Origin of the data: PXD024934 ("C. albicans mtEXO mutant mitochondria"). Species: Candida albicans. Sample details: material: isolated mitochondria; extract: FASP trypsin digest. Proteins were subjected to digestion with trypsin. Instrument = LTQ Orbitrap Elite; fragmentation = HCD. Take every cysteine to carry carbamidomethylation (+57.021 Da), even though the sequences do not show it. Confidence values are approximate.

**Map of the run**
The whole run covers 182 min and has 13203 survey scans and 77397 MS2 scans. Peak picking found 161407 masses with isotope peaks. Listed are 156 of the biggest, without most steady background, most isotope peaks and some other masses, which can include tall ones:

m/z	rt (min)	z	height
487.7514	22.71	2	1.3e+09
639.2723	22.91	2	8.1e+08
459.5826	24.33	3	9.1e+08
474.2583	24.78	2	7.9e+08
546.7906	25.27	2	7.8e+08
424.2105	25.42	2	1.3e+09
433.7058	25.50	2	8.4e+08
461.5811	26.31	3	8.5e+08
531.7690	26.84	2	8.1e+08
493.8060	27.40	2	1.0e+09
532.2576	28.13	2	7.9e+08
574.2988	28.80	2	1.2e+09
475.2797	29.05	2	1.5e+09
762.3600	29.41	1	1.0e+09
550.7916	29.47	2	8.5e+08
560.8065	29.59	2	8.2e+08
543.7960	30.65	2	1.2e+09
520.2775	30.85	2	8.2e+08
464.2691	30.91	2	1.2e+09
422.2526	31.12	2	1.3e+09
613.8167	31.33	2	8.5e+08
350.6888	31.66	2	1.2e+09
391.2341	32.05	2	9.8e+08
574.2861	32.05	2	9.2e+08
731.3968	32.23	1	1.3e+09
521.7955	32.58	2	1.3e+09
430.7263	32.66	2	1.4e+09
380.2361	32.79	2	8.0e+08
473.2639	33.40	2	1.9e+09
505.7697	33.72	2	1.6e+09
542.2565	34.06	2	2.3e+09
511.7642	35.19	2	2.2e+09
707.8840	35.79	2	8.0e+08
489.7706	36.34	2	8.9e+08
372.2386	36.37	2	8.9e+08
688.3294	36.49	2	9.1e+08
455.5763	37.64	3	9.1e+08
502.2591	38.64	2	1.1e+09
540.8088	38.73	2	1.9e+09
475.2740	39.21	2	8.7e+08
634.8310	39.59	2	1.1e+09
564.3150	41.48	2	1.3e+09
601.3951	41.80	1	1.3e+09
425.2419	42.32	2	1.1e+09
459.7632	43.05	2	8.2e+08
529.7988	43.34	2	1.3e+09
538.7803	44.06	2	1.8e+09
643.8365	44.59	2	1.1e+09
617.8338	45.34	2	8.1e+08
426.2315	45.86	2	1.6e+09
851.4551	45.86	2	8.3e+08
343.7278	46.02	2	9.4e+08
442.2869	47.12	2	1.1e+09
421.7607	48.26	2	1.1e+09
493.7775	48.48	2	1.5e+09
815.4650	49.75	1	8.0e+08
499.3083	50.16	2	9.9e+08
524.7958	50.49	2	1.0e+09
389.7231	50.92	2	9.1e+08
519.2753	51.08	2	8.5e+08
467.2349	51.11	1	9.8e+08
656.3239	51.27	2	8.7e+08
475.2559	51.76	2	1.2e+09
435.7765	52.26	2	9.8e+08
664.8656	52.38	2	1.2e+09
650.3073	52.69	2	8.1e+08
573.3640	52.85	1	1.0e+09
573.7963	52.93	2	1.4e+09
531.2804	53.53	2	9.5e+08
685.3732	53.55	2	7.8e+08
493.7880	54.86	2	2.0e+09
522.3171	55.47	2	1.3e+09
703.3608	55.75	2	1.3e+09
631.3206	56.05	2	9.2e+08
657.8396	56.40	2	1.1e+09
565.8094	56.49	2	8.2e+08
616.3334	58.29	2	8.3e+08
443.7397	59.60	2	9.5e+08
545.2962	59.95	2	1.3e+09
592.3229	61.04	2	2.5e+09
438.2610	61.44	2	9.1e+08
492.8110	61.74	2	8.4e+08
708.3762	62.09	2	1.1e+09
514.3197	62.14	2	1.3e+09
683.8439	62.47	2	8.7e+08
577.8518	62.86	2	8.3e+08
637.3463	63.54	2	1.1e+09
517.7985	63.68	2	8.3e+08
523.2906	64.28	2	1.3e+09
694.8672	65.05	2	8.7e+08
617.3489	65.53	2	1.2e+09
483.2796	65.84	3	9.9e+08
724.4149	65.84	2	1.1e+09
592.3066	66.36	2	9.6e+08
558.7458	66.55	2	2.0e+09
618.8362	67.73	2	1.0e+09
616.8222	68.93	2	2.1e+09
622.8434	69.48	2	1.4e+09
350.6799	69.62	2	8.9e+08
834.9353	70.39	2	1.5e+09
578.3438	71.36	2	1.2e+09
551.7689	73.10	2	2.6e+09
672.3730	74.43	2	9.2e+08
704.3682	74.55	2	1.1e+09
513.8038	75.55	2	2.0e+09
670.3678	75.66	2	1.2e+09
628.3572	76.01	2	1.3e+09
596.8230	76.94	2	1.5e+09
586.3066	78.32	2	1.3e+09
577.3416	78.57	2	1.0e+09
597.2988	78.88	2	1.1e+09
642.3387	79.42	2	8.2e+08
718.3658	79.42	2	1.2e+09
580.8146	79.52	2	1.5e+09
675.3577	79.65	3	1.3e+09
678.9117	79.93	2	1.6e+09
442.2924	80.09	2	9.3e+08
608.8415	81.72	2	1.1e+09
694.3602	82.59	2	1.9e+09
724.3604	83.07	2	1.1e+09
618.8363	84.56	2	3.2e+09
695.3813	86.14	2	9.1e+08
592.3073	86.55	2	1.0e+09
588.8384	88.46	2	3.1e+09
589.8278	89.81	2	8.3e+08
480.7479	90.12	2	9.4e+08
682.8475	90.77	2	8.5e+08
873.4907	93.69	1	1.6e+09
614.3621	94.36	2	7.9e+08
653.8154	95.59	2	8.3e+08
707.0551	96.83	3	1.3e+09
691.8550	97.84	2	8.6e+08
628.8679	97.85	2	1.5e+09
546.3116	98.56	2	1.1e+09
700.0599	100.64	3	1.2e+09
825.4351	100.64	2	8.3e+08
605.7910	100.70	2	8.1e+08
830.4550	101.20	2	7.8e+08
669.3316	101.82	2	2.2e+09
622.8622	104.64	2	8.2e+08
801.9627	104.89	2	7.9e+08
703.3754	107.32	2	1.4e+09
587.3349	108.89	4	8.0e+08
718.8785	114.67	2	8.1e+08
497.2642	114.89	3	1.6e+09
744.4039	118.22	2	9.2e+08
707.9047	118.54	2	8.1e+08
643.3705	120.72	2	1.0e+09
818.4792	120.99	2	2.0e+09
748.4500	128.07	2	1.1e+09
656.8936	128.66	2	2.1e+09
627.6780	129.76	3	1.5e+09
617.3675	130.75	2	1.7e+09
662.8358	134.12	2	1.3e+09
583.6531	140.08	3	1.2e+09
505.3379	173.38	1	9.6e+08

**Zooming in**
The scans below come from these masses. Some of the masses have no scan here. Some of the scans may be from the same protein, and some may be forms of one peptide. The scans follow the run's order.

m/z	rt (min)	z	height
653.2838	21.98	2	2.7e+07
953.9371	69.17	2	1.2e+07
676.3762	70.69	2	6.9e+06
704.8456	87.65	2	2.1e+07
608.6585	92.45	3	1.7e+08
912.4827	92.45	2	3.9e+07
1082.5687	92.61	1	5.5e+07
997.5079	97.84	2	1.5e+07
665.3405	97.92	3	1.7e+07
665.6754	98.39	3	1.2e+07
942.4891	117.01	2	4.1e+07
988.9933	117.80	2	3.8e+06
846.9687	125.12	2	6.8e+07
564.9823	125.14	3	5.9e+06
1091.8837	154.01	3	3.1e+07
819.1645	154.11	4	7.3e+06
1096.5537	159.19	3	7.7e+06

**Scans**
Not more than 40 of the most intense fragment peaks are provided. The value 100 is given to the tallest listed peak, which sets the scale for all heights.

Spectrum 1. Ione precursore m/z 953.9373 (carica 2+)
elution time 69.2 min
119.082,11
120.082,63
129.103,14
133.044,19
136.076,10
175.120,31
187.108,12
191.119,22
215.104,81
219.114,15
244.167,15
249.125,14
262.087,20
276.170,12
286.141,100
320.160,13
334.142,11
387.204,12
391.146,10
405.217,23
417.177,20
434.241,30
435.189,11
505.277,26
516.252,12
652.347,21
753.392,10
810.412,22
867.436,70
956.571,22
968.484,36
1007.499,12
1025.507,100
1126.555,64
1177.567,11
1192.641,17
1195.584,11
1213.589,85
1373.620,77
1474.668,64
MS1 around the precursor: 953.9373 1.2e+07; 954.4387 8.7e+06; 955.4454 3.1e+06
Matches:
1) VDAFTCSTGTGGTFAGTTR (99%)
From: Cysteine synthase 1 (CAALFM_C704210CA, A0A1D8PRJ1)
Ions assigned:
mz,ion
1025.507,y11
286.141,b3
1213.589,y13
215.104,b2
1373.620,y14
867.436,y9
1126.555,y12
1474.668,y15
120.082,imm. F
968.484,y10
175.120,y1
434.241,y4
505.277,y5
191.119,AF-CO internal
810.412,y8
652.347,y6
262.087,TC internal
133.044,imm. C(cam)
219.114,AF internal
249.125,FT internal
320.160,AFT internal
1007.499,y11-H2O
187.108,a2
276.170,y2
516.252,b5-H2O
435.189,DAFT internal
334.142,DAF internal
1195.584,y13-H2O
753.392,y7

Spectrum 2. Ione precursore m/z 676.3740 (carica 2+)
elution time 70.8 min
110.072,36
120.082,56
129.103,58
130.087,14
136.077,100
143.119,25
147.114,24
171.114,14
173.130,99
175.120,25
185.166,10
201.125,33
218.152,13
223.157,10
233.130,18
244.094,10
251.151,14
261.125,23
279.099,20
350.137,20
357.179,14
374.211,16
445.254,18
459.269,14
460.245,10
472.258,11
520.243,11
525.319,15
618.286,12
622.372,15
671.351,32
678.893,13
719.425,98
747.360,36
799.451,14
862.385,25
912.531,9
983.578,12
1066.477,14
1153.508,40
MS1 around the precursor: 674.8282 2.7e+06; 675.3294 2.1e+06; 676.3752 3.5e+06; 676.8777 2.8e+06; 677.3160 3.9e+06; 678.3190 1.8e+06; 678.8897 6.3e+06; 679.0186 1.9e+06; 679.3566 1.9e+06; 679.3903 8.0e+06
Matches:
1) GLYDAIPPHLQK (99%)
From: Cysteine synthase 1 (CAALFM_C704210CA, A0A1D8PRJ1)
Ions assigned:
mz,ion
136.077,imm. Y
719.425,y6
129.103,y1-H2O
110.072,imm. H
143.119,a2
147.114,y1
350.137,YDA internal
622.372,y5
525.319,y4
130.087,y1-NH3
171.114,b2
520.243,b5

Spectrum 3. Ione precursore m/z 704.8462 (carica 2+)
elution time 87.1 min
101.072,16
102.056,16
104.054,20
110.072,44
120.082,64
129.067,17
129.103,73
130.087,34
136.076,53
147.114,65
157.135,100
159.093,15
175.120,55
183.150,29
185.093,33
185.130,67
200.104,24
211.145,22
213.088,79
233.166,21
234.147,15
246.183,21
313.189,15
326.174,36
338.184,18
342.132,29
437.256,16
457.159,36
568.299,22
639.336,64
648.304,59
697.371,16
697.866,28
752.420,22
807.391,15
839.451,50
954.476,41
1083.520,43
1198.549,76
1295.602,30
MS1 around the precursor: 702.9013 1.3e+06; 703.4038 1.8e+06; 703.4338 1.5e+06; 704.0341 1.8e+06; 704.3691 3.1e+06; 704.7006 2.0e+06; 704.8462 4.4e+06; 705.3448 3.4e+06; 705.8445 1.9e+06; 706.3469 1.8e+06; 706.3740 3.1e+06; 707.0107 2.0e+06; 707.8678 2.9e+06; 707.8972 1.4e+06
Matches:
1) IPDEDSIAMVYR (99%)
From: Cysteine synthase 1 (CAALFM_C704210CA, A0A1D8PRJ1)
Ions assigned:
mz,ion
157.135,IA-CO internal
213.088,PD internal
1198.549,y10
185.130,IA internal
639.336,y5
648.304,y11^2
175.120,y1
136.076,imm. Y
839.451,y7
1083.520,y9
954.476,y8
457.159,PDED internal
326.174,b3
185.093,PD-CO internal
1295.602,y11
342.132,PDE internal
183.150,a2
211.145,b2
752.420,y6
568.299,y4
104.054,imm. M
338.184,y2
102.056,imm. E
437.256,y3

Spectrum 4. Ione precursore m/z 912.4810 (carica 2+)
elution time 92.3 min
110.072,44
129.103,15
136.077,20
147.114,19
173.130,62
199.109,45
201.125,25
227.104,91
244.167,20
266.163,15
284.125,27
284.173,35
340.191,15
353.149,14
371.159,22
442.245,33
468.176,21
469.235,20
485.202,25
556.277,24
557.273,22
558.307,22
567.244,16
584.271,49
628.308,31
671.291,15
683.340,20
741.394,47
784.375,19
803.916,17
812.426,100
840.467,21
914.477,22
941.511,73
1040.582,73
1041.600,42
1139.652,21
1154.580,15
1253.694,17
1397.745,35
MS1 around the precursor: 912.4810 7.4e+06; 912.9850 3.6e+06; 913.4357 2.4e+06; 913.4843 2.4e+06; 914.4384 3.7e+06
Matches:
1) SLPEGSNVVTVLADSAHK (99%)
From: Cysteine synthase 1 (CAALFM_C704210CA, A0A1D8PRJ1)
Ions assigned:
mz,ion
812.426,y16^2
227.104,PE internal
1040.582,y10
941.511,y9
173.130,a2
584.271,PEGSNV internal
741.394,y7
199.109,PE-CO internal
110.072,imm. H
284.173,y2
1397.745,y14
442.245,y4
628.308,y6
284.125,PEG internal
201.125,b2
485.202,PEGSN internal
371.159,PEGS internal
557.273,y5
1139.652,y11
840.467,y8
147.114,y1
803.916,y16-NH3^2
1253.694,y12
129.103,y1-H2O
340.191,LPE internal
266.163,y2-H2O

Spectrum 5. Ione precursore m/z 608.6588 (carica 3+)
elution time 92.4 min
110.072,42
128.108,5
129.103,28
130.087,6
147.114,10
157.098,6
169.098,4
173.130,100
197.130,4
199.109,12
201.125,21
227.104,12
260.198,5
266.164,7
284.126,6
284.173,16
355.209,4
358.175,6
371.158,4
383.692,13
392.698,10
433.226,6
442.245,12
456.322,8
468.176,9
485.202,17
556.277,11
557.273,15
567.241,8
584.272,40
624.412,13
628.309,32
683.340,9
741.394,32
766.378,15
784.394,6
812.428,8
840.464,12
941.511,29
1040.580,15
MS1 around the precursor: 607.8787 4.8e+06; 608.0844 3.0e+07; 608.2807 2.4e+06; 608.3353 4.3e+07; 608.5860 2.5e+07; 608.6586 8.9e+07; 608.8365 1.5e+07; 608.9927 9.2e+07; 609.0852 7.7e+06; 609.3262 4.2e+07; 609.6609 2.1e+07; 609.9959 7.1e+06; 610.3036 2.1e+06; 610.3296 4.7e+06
The same neutral mass as scan 4, at another charge and at about the same time. Recurring here: scan 4's y4, y5, y6, y7, y8, y9, y10 and y16^2.
Matches:
1) SLPEGSNVVTVLADSAHK (99%)
From: Cysteine synthase 1 (CAALFM_C704210CA, A0A1D8PRJ1)
Ions assigned:
mz,ion
173.130,a2
110.072,imm. H
584.272,PEGSNV internal
628.309,y6
741.394,y7
941.511,y9
129.103,y1-H2O
201.125,b2
485.202,PEGSN internal
284.173,y2
557.273,y5
766.378,b8-H2O
1040.580,y10
840.464,y8
227.104,PE internal
199.109,PE-CO internal
442.245,y4
147.114,y1
812.428,y16^2
266.164,y2-H2O
784.394,b8
284.126,PEG internal
130.087,y1-NH3
358.175,GSNV internal
355.209,y3
371.158,PEGS internal

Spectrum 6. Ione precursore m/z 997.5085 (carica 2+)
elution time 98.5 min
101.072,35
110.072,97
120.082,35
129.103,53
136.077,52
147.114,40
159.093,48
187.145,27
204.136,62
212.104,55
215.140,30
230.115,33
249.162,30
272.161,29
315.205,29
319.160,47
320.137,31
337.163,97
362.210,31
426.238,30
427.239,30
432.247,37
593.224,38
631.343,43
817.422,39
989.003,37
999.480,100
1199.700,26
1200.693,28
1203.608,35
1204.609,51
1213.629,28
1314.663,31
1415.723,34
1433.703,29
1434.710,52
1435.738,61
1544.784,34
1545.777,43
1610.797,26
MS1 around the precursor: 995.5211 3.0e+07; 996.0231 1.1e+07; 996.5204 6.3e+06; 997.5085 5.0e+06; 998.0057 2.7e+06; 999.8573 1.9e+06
Matches:
1) QAHIETTGPEIWAQLDGK (99%)
From: Cysteine synthase 1 (CAALFM_C704210CA, A0A1D8PRJ1)
Ions assigned:
mz,ion
110.072,imm. H
337.163,b3
204.136,y2
129.103,y1-H2O
1434.710,b13
159.093,imm. W
319.160,y3
631.343,y6
1545.777,y14 M+1
147.114,y1
817.422,y7
989.003,prec-NH3^2
432.247,y4
101.072,a1
1415.723,y13
1544.784,y14
320.137,b3-NH3
1314.663,y12
1213.629,y11

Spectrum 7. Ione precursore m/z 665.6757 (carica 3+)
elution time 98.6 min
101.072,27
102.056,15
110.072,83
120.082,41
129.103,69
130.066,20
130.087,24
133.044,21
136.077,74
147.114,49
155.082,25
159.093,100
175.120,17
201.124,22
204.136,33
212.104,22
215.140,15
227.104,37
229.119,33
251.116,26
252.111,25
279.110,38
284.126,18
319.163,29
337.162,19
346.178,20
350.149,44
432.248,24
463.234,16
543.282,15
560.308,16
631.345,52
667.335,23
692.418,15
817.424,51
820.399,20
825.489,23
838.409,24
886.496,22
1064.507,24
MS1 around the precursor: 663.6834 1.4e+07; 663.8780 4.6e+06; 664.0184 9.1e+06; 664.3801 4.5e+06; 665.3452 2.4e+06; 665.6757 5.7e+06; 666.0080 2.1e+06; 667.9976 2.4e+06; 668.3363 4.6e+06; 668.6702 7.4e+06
Matches:
1) QAHIETTGPEIWAQLDGK via the M+1 peak (99%)
From: Cysteine synthase 1 (CAALFM_C704210CA, A0A1D8PRJ1)
Ions assigned:
mz,ion
159.093,imm. W
110.072,imm. H
129.103,y1-H2O
631.345,y6
817.424,y7
147.114,y1
227.104,PE internal
204.136,y2
229.119,LD internal
319.163,y3
101.072,a1
155.082,GP internal
130.087,y1-NH3
838.409,b8
1064.507,b10
432.248,y4
201.124,LD-CO internal
820.399,b8-H2O
337.162,b3
284.126,GPE internal
560.308,y5
102.056,imm. E
543.282,y5-NH3

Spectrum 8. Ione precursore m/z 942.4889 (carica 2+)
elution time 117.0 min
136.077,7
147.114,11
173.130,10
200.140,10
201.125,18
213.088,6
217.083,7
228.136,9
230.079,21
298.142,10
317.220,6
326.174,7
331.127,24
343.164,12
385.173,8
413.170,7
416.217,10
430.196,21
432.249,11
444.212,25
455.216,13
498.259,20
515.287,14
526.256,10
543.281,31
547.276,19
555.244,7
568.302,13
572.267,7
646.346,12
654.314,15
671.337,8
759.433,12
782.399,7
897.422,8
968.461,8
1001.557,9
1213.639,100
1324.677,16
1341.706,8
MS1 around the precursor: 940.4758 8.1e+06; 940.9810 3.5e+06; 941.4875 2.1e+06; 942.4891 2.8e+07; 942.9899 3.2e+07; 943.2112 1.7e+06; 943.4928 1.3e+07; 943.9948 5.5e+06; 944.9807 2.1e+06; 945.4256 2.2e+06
Matches:
1) VTDNLQPDLELVDDAVK (99%)
From: Cysteine synthase 1 (CAALFM_C704210CA, A0A1D8PRJ1)
Ions assigned:
mz,ion
1213.639,y11
543.281,b5
444.212,TDNL internal
331.127,TDN internal
230.079,DN internal
430.196,b4
547.276,y5
201.125,b2
1324.677,y12-NH3
654.314,b6-NH3
515.287,a5
568.302,PDLEL internal
455.216,PDLE internal
343.164,DNL internal
759.433,y7
646.346,y6
147.114,y1
432.249,y4
526.256,b5-NH3
173.130,a2
298.142,b3-H2O
200.140,NL-CO internal
1001.557,y9
228.136,NL internal
1341.706,y12
671.337,b6
326.174,PDL internal
413.170,b4-NH3
217.083,TD internal
213.088,PD internal
317.220,y3

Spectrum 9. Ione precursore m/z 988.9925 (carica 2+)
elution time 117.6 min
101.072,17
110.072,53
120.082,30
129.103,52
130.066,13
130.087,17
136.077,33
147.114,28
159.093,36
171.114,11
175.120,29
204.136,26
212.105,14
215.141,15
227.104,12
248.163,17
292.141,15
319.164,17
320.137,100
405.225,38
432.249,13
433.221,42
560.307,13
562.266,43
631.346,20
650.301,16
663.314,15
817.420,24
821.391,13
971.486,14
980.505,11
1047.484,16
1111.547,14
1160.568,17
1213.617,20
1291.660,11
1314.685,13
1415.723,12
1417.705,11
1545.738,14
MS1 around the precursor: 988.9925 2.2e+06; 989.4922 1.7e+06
Compared with scan 6, the neutral mass is about 17.03 Da lighter. Shared peaks include scan 6's y2, y3, y4, y6, y7, y11, y12 and y13. Shifted by that mass: scan 6's b3 to 320.137.
Matches:
1) (pyro)-QAHIETTGPEIWAQLDGK (99%)
From: Cysteine synthase 1 (CAALFM_C704210CA, A0A1D8PRJ1)
Ions assigned:
mz,ion
320.137,b3
110.072,imm. H
129.103,y1-H2O
562.266,b5
433.221,b4
405.225,a4
159.093,imm. W
147.114,y1
204.136,y2
817.420,y7
631.346,y6
1213.617,y11
1160.568,b11
319.164,y3
130.087,y1-NH3
101.072,imm. Q
1047.484,b10
663.314,b6
292.141,a3
1545.738,b14
1314.685,y12
821.391,b8
560.307,y5
432.249,y4
1415.723,y13
227.104,PE internal

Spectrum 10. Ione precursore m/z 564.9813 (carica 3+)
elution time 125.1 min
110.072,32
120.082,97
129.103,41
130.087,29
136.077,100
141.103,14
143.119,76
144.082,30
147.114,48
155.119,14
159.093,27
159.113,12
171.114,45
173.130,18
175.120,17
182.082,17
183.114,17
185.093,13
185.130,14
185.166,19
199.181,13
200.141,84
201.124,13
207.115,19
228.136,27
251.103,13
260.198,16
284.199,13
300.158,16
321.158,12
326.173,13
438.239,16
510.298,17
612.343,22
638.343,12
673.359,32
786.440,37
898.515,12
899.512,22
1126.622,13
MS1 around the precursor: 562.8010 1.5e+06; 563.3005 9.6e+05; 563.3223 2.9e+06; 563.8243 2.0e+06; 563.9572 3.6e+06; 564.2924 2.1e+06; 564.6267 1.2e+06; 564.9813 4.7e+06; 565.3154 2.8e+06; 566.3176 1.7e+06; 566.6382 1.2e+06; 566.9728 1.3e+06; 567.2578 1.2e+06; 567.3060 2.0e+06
Matches:
1) AVLADPPGSVLYSYIK (99%)
From: Cysteine synthase 1 (CAALFM_C704210CA, A0A1D8PRJ1)
Ions assigned:
mz,ion
136.077,imm. Y
143.119,a2
147.114,y1
171.114,b2
129.103,y1-H2O
786.440,y6
673.359,y5
130.087,y1-NH3
612.343,y11^2
510.298,y4
300.158,LAD internal
260.198,y2
438.239,PPGSV internal
185.130,LA internal
1126.622,y10
251.103,YS internal
284.199,b3

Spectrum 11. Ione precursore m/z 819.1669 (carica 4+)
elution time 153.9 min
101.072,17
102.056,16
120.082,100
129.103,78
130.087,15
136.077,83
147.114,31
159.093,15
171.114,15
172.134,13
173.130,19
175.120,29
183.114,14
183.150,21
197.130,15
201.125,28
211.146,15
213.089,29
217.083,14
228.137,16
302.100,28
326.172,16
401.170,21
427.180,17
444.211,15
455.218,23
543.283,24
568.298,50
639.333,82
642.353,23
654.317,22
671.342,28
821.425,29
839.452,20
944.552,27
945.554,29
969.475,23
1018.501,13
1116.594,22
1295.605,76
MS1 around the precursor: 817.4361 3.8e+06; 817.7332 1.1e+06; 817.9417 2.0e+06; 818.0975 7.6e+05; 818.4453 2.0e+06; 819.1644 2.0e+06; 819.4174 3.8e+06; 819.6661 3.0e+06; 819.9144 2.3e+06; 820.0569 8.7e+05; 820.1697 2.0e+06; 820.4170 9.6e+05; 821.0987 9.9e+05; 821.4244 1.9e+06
Relative to scan 8, the neutral mass is about 1389.68 Da heavier. Recurring here: scan 8's b2, b5 and b6.
Matches:
1) VTDNLQPDLELVDDAVKIPDEDSIAMVYR (90%)
From: Cysteine synthase 1 (CAALFM_C704210CA, A0A1D8PRJ1)
Ions assigned:
mz,ion
136.077,imm. Y
639.333,y5
1295.605,y11
568.298,y4
175.120,y1
213.089,PD internal
201.125,b2
671.342,b6
302.100,DDA internal
543.283,b5
455.218,PDLE internal
654.317,b6-NH3
401.170,VDDA internal
183.150,IP-CO internal
839.452,y7
173.130,a2
101.072,imm. Q
228.137,NL internal
102.056,imm. E
326.172,PDL internal
444.211,TDNL internal
171.114,AV internal
211.146,IP internal
217.083,TD internal
183.114,b2-H2O

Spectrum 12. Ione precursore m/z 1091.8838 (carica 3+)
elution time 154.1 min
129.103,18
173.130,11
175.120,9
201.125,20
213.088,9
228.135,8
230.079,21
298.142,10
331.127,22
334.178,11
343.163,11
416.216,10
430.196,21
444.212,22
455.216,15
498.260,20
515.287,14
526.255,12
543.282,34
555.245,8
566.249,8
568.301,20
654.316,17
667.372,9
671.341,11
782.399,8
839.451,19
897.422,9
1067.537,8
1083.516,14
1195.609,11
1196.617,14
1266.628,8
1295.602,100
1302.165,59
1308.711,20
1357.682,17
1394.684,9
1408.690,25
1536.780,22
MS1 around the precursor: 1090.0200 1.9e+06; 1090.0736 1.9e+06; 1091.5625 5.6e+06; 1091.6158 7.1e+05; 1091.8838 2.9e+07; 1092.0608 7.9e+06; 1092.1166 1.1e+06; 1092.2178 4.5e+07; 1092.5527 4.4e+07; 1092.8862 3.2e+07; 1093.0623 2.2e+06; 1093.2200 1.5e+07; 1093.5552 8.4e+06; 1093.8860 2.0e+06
The same neutral mass as scan 11, in a different charge state and at about the same time. Recurring here: scan 11's b2, b5, b6, y1, y4, y7 and y11.
Matches:
1) VTDNLQPDLELVDDAVKIPDEDSIAMVYR (90%)
From: Cysteine synthase 1 (CAALFM_C704210CA, A0A1D8PRJ1)
Ions assigned:
mz,ion
1295.602,y11
1302.165,y23^2
543.282,b5
1408.690,y12
331.127,TDN internal
444.212,TDNL internal
1536.780,y13
230.079,DN internal
430.196,b4
201.125,b2
568.301,y4
839.451,y7
1357.682,y24-NH3^2
654.316,b6-NH3
455.216,PDLE internal
1083.516,y9
515.287,a5
526.255,b5-NH3
671.341,b6
343.163,DNL internal
173.130,a2
298.142,b3-H2O
667.372,PDLELV internal
175.120,y1
213.088,PD internal
228.135,NL internal

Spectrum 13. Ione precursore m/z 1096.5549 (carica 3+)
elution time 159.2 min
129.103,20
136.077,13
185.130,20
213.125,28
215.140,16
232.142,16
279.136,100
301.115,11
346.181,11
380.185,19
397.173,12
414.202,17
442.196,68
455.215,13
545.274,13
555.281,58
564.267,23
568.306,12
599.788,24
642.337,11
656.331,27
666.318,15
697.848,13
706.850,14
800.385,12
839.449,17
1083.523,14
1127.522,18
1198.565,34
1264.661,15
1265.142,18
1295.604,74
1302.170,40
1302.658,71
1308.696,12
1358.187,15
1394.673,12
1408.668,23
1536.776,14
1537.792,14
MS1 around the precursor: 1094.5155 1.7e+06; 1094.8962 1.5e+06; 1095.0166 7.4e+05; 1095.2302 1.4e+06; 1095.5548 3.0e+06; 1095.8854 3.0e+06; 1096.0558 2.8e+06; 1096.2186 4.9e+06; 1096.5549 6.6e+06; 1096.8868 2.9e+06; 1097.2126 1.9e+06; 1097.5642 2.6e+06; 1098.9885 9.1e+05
Matches: no peptide assigned

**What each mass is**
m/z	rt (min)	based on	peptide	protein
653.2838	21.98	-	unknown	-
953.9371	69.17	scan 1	VDAFTCSTGTGGTFAGTTR	Cysteine synthase 1 (A0A1D8PRJ1)
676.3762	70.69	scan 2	GLYDAIPPHLQK	Cysteine synthase 1 (A0A1D8PRJ1)
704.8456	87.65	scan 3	IPDEDSIAMVYR	Cysteine synthase 1 (A0A1D8PRJ1)
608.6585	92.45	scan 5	SLPEGSNVVTVLADSAHK	Cysteine synthase 1 (A0A1D8PRJ1)
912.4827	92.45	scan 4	SLPEGSNVVTVLADSAHK	Cysteine synthase 1 (A0A1D8PRJ1)
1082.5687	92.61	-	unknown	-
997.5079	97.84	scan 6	QAHIETTGPEIWAQLDGK	Cysteine synthase 1 (A0A1D8PRJ1)
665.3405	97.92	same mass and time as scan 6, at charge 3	QAHIETTGPEIWAQLDGK	Cysteine synthase 1 (A0A1D8PRJ1)
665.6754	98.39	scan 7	QAHIETTGPEIWAQLDGK via the M+1 peak	Cysteine synthase 1 (A0A1D8PRJ1)
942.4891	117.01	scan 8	VTDNLQPDLELVDDAVK	Cysteine synthase 1 (A0A1D8PRJ1)
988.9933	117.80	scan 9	(pyro)-QAHIETTGPEIWAQLDGK	Cysteine synthase 1 (A0A1D8PRJ1)
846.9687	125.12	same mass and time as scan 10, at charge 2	AVLADPPGSVLYSYIK	Cysteine synthase 1 (A0A1D8PRJ1)
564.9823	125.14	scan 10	AVLADPPGSVLYSYIK	Cysteine synthase 1 (A0A1D8PRJ1)
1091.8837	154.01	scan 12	VTDNLQPDLELVDDAVKIPDEDSIAMVYR	Cysteine synthase 1 (A0A1D8PRJ1)
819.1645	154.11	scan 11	VTDNLQPDLELVDDAVKIPDEDSIAMVYR	Cysteine synthase 1 (A0A1D8PRJ1)
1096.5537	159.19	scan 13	unknown	-

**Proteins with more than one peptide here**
- Scans 1, 2, 3, 4, 5, 6, 7, 8, 9, 10, 11 and 12: 8 peptides of Cysteine synthase 1 (CAALFM_C704210CA, A0A1D8PRJ1). These scans cover residues 178-214, 226-241, 263-291, 317-334 and 349-360 of its 365 residues.